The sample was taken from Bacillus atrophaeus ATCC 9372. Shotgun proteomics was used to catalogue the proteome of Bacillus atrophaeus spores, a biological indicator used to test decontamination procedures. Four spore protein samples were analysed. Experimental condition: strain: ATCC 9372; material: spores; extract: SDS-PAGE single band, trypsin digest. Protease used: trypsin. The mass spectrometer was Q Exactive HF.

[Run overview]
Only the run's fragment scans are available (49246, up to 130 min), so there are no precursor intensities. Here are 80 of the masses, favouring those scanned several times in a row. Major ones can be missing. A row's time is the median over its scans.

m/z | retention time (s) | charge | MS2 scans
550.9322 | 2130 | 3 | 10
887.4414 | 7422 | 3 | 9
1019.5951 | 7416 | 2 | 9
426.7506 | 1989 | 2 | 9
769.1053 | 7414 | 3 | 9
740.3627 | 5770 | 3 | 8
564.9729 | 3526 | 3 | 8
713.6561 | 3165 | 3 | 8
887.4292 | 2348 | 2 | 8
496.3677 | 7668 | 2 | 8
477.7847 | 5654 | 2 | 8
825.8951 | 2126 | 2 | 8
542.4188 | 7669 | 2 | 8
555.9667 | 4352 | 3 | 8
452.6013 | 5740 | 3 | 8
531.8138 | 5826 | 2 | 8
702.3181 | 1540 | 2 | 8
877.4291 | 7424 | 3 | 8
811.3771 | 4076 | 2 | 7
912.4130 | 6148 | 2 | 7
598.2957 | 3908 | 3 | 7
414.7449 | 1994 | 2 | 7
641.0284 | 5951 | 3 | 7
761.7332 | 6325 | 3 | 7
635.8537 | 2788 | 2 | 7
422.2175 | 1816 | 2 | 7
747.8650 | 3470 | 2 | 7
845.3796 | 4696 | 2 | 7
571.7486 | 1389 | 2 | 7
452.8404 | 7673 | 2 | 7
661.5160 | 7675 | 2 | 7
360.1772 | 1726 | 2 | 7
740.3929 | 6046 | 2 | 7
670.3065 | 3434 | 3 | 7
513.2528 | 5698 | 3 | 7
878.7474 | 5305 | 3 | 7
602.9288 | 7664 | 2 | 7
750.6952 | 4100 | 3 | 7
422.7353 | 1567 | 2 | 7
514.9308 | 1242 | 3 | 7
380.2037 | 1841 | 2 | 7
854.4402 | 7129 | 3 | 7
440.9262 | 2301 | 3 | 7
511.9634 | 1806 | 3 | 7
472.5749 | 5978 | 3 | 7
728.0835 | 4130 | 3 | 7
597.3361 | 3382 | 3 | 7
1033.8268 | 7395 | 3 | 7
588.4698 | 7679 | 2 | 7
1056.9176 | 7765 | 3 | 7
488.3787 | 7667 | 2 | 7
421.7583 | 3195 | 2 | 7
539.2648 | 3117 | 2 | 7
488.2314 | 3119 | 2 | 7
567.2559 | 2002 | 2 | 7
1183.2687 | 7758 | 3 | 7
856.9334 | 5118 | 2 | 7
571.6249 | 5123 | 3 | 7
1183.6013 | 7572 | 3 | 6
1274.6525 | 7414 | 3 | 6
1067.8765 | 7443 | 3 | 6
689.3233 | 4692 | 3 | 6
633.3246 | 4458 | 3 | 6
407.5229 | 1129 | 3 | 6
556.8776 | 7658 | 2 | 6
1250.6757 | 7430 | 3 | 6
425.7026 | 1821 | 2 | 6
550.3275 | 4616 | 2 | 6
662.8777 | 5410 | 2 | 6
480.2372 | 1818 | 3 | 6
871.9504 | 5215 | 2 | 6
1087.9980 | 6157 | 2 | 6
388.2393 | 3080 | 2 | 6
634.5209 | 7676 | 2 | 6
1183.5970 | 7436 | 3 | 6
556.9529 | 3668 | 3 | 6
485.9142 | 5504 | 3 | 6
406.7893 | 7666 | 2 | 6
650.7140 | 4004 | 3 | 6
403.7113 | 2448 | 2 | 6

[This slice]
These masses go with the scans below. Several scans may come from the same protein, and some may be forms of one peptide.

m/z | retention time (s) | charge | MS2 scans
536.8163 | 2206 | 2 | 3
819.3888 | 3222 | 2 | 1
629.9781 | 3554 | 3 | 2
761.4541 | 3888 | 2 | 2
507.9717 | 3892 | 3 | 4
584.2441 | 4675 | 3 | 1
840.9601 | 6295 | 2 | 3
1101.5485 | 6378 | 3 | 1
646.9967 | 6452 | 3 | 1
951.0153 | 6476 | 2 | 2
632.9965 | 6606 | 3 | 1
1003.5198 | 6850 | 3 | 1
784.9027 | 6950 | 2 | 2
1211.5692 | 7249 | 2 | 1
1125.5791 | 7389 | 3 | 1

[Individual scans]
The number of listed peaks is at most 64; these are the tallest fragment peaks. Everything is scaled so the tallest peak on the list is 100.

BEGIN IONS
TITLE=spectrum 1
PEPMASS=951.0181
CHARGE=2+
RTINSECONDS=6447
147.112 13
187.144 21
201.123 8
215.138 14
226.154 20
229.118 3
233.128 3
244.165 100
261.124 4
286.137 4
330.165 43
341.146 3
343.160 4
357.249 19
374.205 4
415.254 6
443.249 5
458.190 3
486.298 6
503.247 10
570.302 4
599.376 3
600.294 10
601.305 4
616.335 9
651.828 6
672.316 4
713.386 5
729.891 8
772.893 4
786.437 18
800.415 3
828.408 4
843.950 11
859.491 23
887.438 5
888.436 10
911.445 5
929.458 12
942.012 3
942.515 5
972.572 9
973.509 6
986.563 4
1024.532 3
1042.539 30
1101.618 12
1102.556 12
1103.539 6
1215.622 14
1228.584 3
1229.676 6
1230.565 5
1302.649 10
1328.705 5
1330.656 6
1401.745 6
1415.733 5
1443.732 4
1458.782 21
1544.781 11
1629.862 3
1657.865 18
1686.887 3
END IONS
Candidates, best first:
* TLDIGGDKELPYLELPK	high
Source protein: Phosphoenolpyruvate-protein phosphotransferase (BATR1942_04720, A0ABM5LVL8)
Ions assigned:
y1: 147.112
a2: 187.144
internal LD-CO: 201.123
b2: 215.138
y2-H2O: 226.154
internal LD: 229.118
internal PY-CO: 233.128
y2: 244.165
internal PY: 261.124
internal DIG: 286.137
b3: 330.165
internal DIGG: 343.160
y3: 357.249
internal LPY: 374.205
a4: 415.254
b4: 443.249
internal ELPY: 503.247
b11++: 570.302
y5: 599.376
internal PYLEL: 616.335
b12++: 651.828
b7: 672.316
internal PYLELP: 713.386
y13++: 729.891
b14++: 772.893
y14++: 786.437
b8: 800.415
y15++: 843.950
y7: 859.491
b9-H2O: 911.445
b9: 929.458
prec-H2O++: 942.012
prec-H2O++ isotope: 942.515
y8: 972.572
b10-H2O: 1024.532
b10: 1042.539
y9: 1101.618
b12: 1302.649
b13: 1415.733
y13: 1458.782
b14: 1544.781
a15: 1629.862
b15: 1657.865
y15: 1686.887

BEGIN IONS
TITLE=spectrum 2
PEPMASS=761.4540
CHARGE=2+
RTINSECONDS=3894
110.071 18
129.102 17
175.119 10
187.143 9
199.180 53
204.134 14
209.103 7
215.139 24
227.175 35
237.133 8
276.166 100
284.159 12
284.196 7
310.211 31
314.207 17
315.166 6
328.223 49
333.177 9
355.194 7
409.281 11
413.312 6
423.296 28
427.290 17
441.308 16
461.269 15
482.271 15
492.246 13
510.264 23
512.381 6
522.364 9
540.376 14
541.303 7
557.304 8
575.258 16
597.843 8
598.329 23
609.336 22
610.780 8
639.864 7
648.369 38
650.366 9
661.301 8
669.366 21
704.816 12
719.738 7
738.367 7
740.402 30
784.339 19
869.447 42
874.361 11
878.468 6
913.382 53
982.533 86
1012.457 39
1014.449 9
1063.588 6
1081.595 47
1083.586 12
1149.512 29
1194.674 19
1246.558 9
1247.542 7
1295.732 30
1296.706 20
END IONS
Candidates, best first:
* LITLVIEAAHKEGK	high
Source protein: Phosphoenolpyruvate-protein phosphotransferase (BATR1942_04720, A0ABM5LVL8)
Ions assigned:
H immonium: 110.071
y1-H2O: 129.102
internal IT-CO: 187.143
a2: 199.180
y2: 204.134
internal AH: 209.103
internal IT: 215.139
b2: 227.175
b3-H2O: 310.211
internal TLV: 314.207
y3-H2O: 315.166
b3: 328.223
y3: 333.177
a4: 413.312
b4-H2O: 423.296
internal ITLV: 427.290
b4: 441.308
y4: 461.269
a5: 512.381
b5-H2O: 522.364
b5: 540.376
y10++: 541.303
y11++: 597.843
y5: 598.329
y12++: 648.369
y6: 669.366
y7: 740.402
y8: 869.447
y9: 982.533
y10-H2O: 1063.588
y10: 1081.595
y11: 1194.674
y12: 1295.732

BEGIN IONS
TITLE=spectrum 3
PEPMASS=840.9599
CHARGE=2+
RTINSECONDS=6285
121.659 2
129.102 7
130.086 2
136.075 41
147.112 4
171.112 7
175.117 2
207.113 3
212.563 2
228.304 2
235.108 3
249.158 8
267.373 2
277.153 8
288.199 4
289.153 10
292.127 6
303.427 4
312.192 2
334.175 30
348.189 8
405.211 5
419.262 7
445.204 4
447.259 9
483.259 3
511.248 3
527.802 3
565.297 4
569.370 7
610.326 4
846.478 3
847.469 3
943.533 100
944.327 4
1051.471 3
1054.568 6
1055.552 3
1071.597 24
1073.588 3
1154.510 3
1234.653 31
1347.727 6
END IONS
Candidates, best first:
* VAYLYQPYNPAILR	high
Source protein: Phosphoenolpyruvate-protein phosphotransferase (BATR1942_04720, A0ABM5LVL8)
Ions assigned:
Y immonium: 136.075
b2: 171.112
y1: 175.117
internal AY-CO: 207.113
internal AY: 235.108
internal YL-CO: 249.158
internal YL: 277.153
y2: 288.199
internal YQ: 292.127
b3: 334.175
internal AYL: 348.189
internal LYQ: 405.211
a4: 419.262
b4: 447.259
y5: 569.370
b5: 610.326
y7: 846.478
y8: 943.533
y9-NH3: 1054.568
y9: 1071.597
y10: 1234.653
y11: 1347.727

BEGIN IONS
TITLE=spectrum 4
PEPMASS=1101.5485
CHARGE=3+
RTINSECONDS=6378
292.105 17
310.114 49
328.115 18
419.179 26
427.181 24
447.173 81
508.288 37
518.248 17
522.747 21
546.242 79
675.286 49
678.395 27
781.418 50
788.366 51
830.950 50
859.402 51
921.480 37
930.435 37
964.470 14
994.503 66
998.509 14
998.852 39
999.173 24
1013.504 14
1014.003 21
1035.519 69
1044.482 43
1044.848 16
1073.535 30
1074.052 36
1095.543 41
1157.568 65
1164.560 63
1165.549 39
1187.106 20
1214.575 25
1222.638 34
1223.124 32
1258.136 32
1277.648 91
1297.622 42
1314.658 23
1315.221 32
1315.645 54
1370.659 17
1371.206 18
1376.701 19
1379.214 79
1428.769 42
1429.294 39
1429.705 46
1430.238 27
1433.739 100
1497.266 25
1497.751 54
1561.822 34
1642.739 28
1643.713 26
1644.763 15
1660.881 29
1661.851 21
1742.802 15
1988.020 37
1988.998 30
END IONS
Candidates, best first:
* DGHHVELAANIGTPDDVKGVLENGGEAVGLYR	high
Source protein: Phosphoenolpyruvate-protein phosphotransferase (BATR1942_04720, A0ABM5LVL8)
Ions assigned:
b3-H2O: 292.105
b3: 310.114
internal PDD: 328.115
a4: 419.179
internal PDDV: 427.181
b4: 447.173
y4: 508.288
a5: 518.248
b10++: 522.747
b5: 546.242
b6: 675.286
y6: 678.395
y15++: 781.418
b7: 788.366
y16++: 830.950
b8: 859.402
y9: 921.480
b9: 930.435
y19++: 994.503
y29+++: 998.509
y29+++ isotope: 998.852
b20++: 1013.504
b20++ isotope: 1014.003
y10: 1035.519
b10: 1044.482
y21++: 1073.535
prec-H2O+++: 1095.543
b11: 1157.568
y11: 1164.560
y23++: 1187.106
b12: 1214.575
y24++: 1222.638
y25++: 1258.136
y12: 1277.648
b13-H2O: 1297.622
b13: 1315.645
y13: 1376.701
y27++: 1379.214
y14: 1433.739
y29++: 1497.266
y15: 1561.822
b16: 1642.739
y16: 1660.881
y19: 1988.020

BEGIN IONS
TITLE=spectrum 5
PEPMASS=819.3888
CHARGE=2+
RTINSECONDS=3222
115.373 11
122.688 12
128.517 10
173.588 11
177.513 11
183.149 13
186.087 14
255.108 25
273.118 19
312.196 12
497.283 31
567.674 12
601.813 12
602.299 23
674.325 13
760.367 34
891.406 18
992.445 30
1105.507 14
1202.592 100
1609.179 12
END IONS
Candidates, best first:
* ANSYPITMSGGQQQR	fairly high
Source protein: ABC transporter ATP-binding protein (BATR1942_20565, A0ABN3ZKC2)
Ions assigned:
b2: 186.087
b3-H2O: 255.108
b3: 273.118
y12-H2O++: 674.325
y7: 760.367
y8: 891.406
y9: 992.445
y11: 1202.592

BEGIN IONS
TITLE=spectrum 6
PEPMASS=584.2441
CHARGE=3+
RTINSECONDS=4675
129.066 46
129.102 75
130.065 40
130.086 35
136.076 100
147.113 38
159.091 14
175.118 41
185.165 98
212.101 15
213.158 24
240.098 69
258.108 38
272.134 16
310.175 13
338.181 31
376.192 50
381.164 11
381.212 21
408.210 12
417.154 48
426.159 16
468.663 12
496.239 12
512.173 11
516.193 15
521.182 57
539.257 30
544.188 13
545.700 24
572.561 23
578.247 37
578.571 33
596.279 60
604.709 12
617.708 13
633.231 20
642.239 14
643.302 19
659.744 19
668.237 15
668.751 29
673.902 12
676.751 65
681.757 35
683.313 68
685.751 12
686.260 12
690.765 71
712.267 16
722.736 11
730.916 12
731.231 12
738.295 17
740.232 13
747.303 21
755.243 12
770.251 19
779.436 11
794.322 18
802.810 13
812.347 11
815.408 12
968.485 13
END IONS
Candidates, best first:
* EQLPTEDEQFDAYK with a potassium ion in place of a proton (+37.956 Da) (unlocalised)	fairly high
Source protein: Phosphoenolpyruvate-protein phosphotransferase (BATR1942_04720, A0ABM5LVL8)
Ions assigned:
y1-H2O: 129.102
y1-NH3: 130.086
Y immonium: 136.076
y1: 147.113
b2-H2O: 240.098
b2: 258.108
y2: 310.175
y3: 381.212
y4: 496.239
prec-NH3+++: 578.571
y10++: 642.239
y5: 643.302
y11++: 690.765

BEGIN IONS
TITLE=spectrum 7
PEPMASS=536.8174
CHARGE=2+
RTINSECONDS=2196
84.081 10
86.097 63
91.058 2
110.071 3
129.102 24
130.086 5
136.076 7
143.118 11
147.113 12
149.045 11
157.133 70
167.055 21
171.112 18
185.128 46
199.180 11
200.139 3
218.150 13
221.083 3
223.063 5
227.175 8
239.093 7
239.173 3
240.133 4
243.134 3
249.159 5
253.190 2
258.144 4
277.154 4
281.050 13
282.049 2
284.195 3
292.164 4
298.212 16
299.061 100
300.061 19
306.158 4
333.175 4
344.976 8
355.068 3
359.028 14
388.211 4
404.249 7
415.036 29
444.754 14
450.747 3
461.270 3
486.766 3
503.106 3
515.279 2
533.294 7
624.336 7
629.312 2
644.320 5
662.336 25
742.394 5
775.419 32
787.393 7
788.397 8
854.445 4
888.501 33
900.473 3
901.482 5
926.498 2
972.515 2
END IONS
Candidates, best first:
* AILLEEKEK	high
Source protein: Phosphoenolpyruvate-protein phosphotransferase (BATR1942_04720, A0ABM5LVL8)
Ions assigned:
K-NH3 immonium: 84.081
L/I immonium: 86.097
y1-H2O: 129.102
y1-NH3: 130.086
y1: 147.113
a2: 157.133
b2: 185.128
internal IL-CO: 199.180
internal IL: 227.175
internal LE: 243.134
y2-H2O: 258.144
b3: 298.212
y6++: 388.211
y3: 404.249
y7++: 444.754
y4-H2O: 515.279
y4: 533.294
y5-H2O: 644.320
y5: 662.336
y6: 775.419
y7: 888.501

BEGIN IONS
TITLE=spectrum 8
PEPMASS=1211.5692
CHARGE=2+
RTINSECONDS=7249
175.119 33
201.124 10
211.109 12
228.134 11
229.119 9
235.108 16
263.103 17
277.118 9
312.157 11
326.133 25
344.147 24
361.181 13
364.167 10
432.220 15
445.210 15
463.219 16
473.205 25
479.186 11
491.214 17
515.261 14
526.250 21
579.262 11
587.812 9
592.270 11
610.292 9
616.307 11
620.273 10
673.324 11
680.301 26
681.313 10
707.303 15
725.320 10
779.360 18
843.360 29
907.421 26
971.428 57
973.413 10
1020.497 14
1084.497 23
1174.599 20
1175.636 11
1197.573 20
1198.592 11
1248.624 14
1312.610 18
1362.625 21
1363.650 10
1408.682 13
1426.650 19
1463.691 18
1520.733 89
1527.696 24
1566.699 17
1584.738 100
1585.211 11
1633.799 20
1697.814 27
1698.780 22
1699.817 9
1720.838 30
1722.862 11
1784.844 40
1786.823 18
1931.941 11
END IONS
Candidates, best first:
* EVDFFSIGTNDLIQYTM[+15.9949]AADR	high
Source protein: Phosphoenolpyruvate-protein phosphotransferase (BATR1942_04720, A0ABM5LVL8)
Ions assigned:
y1: 175.119
a2: 201.124
b2-H2O: 211.109
b2: 229.119
internal FS: 235.108
internal DF: 263.103
b3-H2O: 326.133
b3: 344.147
y3: 361.181
y4: 432.220
a4: 463.219
b4-H2O: 473.205
b4: 491.214
y5-CH4SO: 515.261
y5: 579.262
y6-CH4SO: 616.307
b5-H2O: 620.273
y6: 680.301
b6-H2O: 707.303
b6: 725.320
y7: 843.360
y8-CH4SO: 907.421
y8: 971.428
y9: 1084.497
y10: 1197.573
y11-CH4SO: 1248.624
y11: 1312.610
y12: 1426.650
y14-CH4SO: 1520.733
y13: 1527.696
y14-H2O: 1566.699
y14: 1584.738
y15: 1697.814
y16-CH4SO: 1720.838
y16: 1784.844
y17: 1931.941

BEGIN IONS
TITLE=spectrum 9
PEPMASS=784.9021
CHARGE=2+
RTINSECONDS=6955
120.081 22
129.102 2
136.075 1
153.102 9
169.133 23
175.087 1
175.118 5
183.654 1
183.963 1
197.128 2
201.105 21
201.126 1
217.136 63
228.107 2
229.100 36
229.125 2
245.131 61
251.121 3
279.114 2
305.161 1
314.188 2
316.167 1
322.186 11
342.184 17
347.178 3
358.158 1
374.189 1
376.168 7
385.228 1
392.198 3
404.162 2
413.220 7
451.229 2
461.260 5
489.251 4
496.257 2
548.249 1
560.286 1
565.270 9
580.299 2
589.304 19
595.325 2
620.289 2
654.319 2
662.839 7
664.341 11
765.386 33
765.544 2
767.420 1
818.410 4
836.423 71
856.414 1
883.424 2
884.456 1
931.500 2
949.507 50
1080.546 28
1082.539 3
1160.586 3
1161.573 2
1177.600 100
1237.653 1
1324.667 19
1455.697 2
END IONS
Candidates, best first:
* IMFPMIATVNEFR	high
Source protein: Phosphoenolpyruvate-protein phosphotransferase (BATR1942_04720, A0ABM5LVL8)
Ions assigned:
F immonium: 120.081
y1: 175.118
internal PM-CO: 201.105
a2: 217.136
internal PM: 229.100
b2: 245.131
internal MF-CO: 251.121
internal MF: 279.114
y2-NH3: 305.161
internal MIA: 316.167
y2: 322.186
internal PMI: 342.184
b3-H2O: 374.189
internal MFP: 376.168
b3: 392.198
internal PMIA: 413.220
y3: 451.229
a4: 461.260
b4: 489.251
y4-NH3: 548.249
y4: 565.270
y10-H2O++: 580.299
y10++: 589.304
b5: 620.289
y11-NH3++: 654.319
y11++: 662.839
y5: 664.341
y6: 765.386
y7-H2O: 818.410
y7: 836.423
y8-H2O: 931.500
y8: 949.507
y9: 1080.546
y10: 1177.600
y11: 1324.667
y12: 1455.697

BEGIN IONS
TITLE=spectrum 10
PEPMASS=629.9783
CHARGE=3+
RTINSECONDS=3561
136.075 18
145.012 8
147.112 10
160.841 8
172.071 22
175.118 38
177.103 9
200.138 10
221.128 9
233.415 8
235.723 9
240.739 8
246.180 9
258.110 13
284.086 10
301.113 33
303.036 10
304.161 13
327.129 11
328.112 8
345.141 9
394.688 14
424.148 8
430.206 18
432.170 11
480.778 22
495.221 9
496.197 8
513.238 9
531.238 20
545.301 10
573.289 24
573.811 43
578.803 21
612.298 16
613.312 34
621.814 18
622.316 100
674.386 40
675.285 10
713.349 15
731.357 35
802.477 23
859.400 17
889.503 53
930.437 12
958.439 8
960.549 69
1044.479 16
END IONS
Relative to scan 4, this peptide measures about 1414.71 Da lighter. Shared peaks include that scan's b6, b8, b9 and b10. Moved by the same mass: scan 4's y15 to 147.112 (y1 here).
Candidates, best first:
* DGHHVELAANIGTPDDVK	high
Source protein: Phosphoenolpyruvate-protein phosphotransferase (BATR1942_04720, A0ABM5LVL8)
Ions assigned:
y1: 147.112
y2: 246.180
b7++: 394.688
b8++: 430.206
y5: 573.289
b6: 675.285
y7-H2O: 713.349
y7: 731.357
b8: 859.400
b9: 930.437
b10: 1044.479

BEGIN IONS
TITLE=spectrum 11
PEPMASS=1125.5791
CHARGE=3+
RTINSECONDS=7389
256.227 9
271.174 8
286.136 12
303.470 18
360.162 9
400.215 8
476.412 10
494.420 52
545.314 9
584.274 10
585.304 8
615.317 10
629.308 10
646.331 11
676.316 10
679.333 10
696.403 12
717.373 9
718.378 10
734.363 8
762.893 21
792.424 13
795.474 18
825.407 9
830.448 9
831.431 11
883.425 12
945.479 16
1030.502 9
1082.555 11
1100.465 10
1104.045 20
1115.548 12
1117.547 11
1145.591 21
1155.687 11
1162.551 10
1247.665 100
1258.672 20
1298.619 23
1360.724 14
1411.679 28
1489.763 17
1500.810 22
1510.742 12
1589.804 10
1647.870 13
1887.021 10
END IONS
Candidates, best first:
* LVQAGQVVSEDIEVGMMVEIPSTAVIADQFAK	low
Source protein: Phosphoenolpyruvate-protein phosphotransferase (BATR1942_04720, A0ABM5LVL8), if the peptide is right
Ions assigned:
y6: 679.333
b7: 696.403
y7: 792.424
b8: 795.474
y18-H2O++: 945.479
y12: 1247.665
y13: 1360.724
y14: 1489.763

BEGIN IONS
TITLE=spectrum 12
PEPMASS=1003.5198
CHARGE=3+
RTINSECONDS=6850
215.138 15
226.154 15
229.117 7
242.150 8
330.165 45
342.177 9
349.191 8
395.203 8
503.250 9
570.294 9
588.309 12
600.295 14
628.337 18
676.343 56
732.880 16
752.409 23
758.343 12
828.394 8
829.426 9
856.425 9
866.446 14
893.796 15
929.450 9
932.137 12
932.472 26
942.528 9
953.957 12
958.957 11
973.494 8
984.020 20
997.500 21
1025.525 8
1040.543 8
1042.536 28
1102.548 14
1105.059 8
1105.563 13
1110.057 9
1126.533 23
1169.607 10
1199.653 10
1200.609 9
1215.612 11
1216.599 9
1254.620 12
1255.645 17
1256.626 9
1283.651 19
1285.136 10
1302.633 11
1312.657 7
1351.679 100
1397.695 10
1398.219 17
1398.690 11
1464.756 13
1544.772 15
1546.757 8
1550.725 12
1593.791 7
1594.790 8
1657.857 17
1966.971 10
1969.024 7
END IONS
Relative to scan 1, the neutral mass is about 1107.52 Da heavier. Recurring here: that scan's b2, b3, b9, b10, b11++, b12, b14 and b15. Moved by the same mass, divided by the ion's charge: that scan's y1 to 1254.620 (y10 here), y2 to 1351.679 (y11 here), y3 to 1464.756 (y12 here), y7 to 1966.971 (y16 here), y13++ to 1283.651 (y22++ here).
Candidates, best first:
* TLDIGGDKELPYLELPKEMNPFLGYR	high
Source protein: Phosphoenolpyruvate-protein phosphotransferase (BATR1942_04720, A0ABM5LVL8)
Ions assigned:
b2: 215.138
internal PK: 226.154
internal LD: 229.117
b3: 330.165
y3: 395.203
internal ELPY: 503.250
b11++: 570.294
y11++: 676.343
y12++: 732.880
y6: 752.409
b15++: 829.426
y7: 866.446
y23+++: 893.796
b9: 929.450
y24+++: 932.137
y24+++ isotope: 932.472
y16++: 984.020
y8: 997.500
b10-NH3: 1025.525
y17++: 1040.543
b10: 1042.536
y18++: 1105.059
y18++ isotope: 1105.563
y9: 1126.533
y10: 1254.620
y22++: 1283.651
b12: 1302.633
y11: 1351.679
y24++: 1397.695
b13-NH3: 1398.690
y12: 1464.756
b14: 1544.772
y13: 1593.791
y13 isotope: 1594.790
b15: 1657.857
y16: 1966.971

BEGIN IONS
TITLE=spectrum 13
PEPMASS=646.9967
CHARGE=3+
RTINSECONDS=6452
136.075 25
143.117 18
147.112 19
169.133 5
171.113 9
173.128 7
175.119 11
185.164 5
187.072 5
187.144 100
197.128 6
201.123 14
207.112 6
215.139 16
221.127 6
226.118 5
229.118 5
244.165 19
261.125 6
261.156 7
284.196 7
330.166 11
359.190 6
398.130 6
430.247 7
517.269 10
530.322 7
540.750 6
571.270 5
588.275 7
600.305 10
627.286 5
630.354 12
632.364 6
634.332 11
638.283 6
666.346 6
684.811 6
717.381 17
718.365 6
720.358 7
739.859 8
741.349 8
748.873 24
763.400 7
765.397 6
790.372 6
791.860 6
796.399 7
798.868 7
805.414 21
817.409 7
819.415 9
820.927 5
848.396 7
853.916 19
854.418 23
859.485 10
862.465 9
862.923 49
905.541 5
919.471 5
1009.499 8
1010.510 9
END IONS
Against scan 1, the neutral mass is about 37.95 Da heavier. Shared peaks include scan 1's b2, b3, y1, y2 and y7. Moved by the same mass, divided by the ion's charge: that scan's b14++ to 791.860, y13++ to 748.873, y14++ to 805.414, y15++ to 862.923.
Candidates, best first:
* TLDIGGDKELPYLELPK, carrying a calcium ion in place of two protons (+37.947 Da) at an undetermined site	fairly high
Source protein: Phosphoenolpyruvate-protein phosphotransferase (BATR1942_04720, A0ABM5LVL8)
Ions assigned:
Y immonium: 136.075
internal IG-CO: 143.117
y1: 147.112
internal IG: 171.113
a2: 187.144
b2-H2O: 197.128
internal LD-CO: 201.123
b2: 215.139
internal LD: 229.118
y2: 244.165
internal PY: 261.125
b3: 330.166
y7++: 430.247
b10++: 540.750
y10++: 634.332
y12++: 720.358
y13-H2O++: 739.859
y13++: 748.873
b14++: 791.860
y14-H2O++: 796.399
y14++: 805.414
b15++: 848.396
y15-H2O++: 853.916
y15-NH3++: 854.418
y7: 859.485
y15++: 862.923
y16++: 919.471

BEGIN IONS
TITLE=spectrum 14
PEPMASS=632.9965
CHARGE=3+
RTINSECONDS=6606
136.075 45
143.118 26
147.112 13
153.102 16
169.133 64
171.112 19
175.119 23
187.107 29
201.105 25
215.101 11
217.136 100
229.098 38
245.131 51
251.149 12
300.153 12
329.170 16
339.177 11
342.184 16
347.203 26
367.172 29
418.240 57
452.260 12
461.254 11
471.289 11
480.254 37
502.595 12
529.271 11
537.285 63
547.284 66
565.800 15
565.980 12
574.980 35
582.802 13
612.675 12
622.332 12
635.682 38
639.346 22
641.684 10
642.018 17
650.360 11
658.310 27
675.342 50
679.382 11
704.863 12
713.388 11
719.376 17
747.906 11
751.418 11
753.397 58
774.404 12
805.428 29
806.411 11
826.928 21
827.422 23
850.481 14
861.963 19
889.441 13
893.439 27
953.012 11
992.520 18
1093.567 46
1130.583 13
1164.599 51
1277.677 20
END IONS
Relative to scan 9, this peptide measures about 328.18 Da heavier. The peaks in common include scan 9's b2. Moved by the same mass: that scan's y2 to 650.360 (y5 here), y4 to 893.439 (y7 here), y5 to 992.520 (y8 here), y6 to 1093.567 (y9 here), y7 to 1164.599 (y10 here).
Candidates, best first:
* IMFPMIATVNEFREAK	high
Source protein: Phosphoenolpyruvate-protein phosphotransferase (BATR1942_04720, A0ABM5LVL8)
Ions assigned:
y1: 147.112
a2: 217.136
b2: 245.131
internal PMI: 342.184
y13+++: 502.595
y9++: 547.284
y10++: 582.802
y11++: 639.346
y5: 650.360
y12++: 704.863
y13++: 753.397
y14++: 826.928
y14++ isotope: 827.422
y7: 893.439
y8: 992.520
y9: 1093.567
y10: 1164.599
y11: 1277.677

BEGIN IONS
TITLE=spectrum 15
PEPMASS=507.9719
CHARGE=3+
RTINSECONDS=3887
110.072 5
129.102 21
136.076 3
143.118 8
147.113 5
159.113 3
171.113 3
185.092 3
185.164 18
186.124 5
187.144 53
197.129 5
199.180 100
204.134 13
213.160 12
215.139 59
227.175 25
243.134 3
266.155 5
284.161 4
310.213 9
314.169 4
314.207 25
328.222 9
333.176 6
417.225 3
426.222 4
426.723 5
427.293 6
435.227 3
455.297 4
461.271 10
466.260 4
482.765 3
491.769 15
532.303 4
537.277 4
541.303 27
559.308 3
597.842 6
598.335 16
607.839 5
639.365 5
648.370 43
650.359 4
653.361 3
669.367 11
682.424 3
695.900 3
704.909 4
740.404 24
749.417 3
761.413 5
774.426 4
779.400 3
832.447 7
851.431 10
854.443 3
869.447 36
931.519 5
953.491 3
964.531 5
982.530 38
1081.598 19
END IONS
Same neutral mass as scan 2, at another charge and at about the same time. Shared peaks include that scan's y6, y7, y8, y9, y10, y10++, y11++ and y12++.
Candidates, best first:
* LITLVIEAAHKEGK	high
Source protein: Phosphoenolpyruvate-protein phosphotransferase (BATR1942_04720, A0ABM5LVL8)
Ions assigned:
H immonium: 110.072
y1-H2O: 129.102
y1: 147.113
internal LV-CO: 185.164
y2-H2O: 186.124
internal IT-CO: 187.144
internal IT-H2O: 197.129
a2: 199.180
y2: 204.134
internal LV: 213.160
internal IT: 215.139
b2: 227.175
internal IE: 243.134
b3-H2O: 310.213
internal IEA: 314.169
internal TLV: 314.207
b3: 328.222
y3: 333.176
y8-H2O++: 426.222
internal ITLV: 427.293
y8++: 435.227
y4: 461.271
y9-H2O++: 482.765
y9++: 491.769
y10-H2O++: 532.303
y10++: 541.303
y11++: 597.842
y5: 598.335
y12-H2O++: 639.365
y12++: 648.370
y6: 669.367
y13-H2O++: 695.900
y13++: 704.909
y7: 740.404
y8-H2O: 851.431
y8: 869.447
y9: 982.530
y10: 1081.598

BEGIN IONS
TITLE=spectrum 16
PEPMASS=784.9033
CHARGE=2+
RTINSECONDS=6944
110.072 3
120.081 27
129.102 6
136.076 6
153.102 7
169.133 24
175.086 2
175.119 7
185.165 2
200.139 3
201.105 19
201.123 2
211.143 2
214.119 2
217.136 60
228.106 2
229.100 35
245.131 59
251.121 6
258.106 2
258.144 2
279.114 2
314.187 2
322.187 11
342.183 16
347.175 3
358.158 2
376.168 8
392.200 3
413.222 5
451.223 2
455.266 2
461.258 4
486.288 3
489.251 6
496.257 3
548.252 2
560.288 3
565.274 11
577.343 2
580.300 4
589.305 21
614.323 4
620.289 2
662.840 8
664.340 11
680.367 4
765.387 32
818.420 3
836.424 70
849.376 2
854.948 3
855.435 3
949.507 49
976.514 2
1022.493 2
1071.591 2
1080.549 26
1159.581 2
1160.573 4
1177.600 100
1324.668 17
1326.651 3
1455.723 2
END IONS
The same precursor as scan 9 and at about the same time. The peaks in common include that scan's y6, y7, y8, y9, y10, y10++, y11 and y11++.
Candidates, best first:
* IMFPMIATVNEFR	high
Source protein: Phosphoenolpyruvate-protein phosphotransferase (BATR1942_04720, A0ABM5LVL8)
Ions assigned:
F immonium: 120.081
y1: 175.119
internal PM-CO: 201.105
internal TV: 201.123
internal VN: 214.119
a2: 217.136
internal PM: 229.100
b2: 245.131
internal MF-CO: 251.121
internal MF: 279.114
y2: 322.187
internal PMI: 342.183
internal MFP: 376.168
b3: 392.200
internal PMIA: 413.222
a4: 461.258
b4: 489.251
y4: 565.274
y10-H2O++: 580.300
y10++: 589.305
b5: 620.289
y11++: 662.840
y5: 664.340
y6: 765.387
y7-H2O: 818.420
y7: 836.424
y8: 949.507
y9: 1080.549
y10-H2O: 1159.581
y10-NH3: 1160.573
y10: 1177.600
y11: 1324.668

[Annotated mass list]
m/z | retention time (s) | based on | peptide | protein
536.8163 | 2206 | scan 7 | AILLEEKEK | Phosphoenolpyruvate-protein phosphotransferase (A0ABM5LVL8)
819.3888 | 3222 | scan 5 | ANSYPITMSGGQQQR | ABC transporter ATP-binding protein (A0ABN3ZKC2)
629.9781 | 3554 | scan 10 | DGHHVELAANIGTPDDVK | Phosphoenolpyruvate-protein phosphotransferase (A0ABM5LVL8)
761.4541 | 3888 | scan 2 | LITLVIEAAHKEGK | Phosphoenolpyruvate-protein phosphotransferase (A0ABM5LVL8)
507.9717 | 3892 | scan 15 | LITLVIEAAHKEGK | Phosphoenolpyruvate-protein phosphotransferase (A0ABM5LVL8)
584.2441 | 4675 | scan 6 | EQLPTEDEQFDAYK + a potassium ion in place of a proton (+37.956 Da) (site open) | Phosphoenolpyruvate-protein phosphotransferase (A0ABM5LVL8)
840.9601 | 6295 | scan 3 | VAYLYQPYNPAILR | Phosphoenolpyruvate-protein phosphotransferase (A0ABM5LVL8)
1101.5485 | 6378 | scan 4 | DGHHVELAANIGTPDDVKGVLENGGEAVGLYR | Phosphoenolpyruvate-protein phosphotransferase (A0ABM5LVL8)
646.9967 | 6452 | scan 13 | TLDIGGDKELPYLELPK with a calcium ion in place of two protons (+37.947 Da); the site is not settled | Phosphoenolpyruvate-protein phosphotransferase (A0ABM5LVL8)
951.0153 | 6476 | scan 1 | TLDIGGDKELPYLELPK | Phosphoenolpyruvate-protein phosphotransferase (A0ABM5LVL8)
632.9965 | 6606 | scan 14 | IMFPMIATVNEFREAK | Phosphoenolpyruvate-protein phosphotransferase (A0ABM5LVL8)
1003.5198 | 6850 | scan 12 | TLDIGGDKELPYLELPKEMNPFLGYR | Phosphoenolpyruvate-protein phosphotransferase (A0ABM5LVL8)
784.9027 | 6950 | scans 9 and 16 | IMFPMIATVNEFR | Phosphoenolpyruvate-protein phosphotransferase (A0ABM5LVL8)
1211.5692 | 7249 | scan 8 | EVDFFSIGTNDLIQYTM[+15.9949]AADR | Phosphoenolpyruvate-protein phosphotransferase (A0ABM5LVL8)
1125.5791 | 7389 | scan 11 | LVQAGQVVSEDIEVGMMVEIPSTAVIADQFAK (uncertain) | Phosphoenolpyruvate-protein phosphotransferase (A0ABM5LVL8), if the peptide is right

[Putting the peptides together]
- Scans 1, 2, 3, 4, 6, 7, 8, 9, 10, 12, 13, 14, 15 and 16: 11 peptides of Phosphoenolpyruvate-protein phosphotransferase (BATR1942_04720, A0ABM5LVL8). These scans cover residues 265-296, 305-318, 333-358, 388-412, 445-465 and 470-497 of its 571 residues. Scan 11 may belong here too.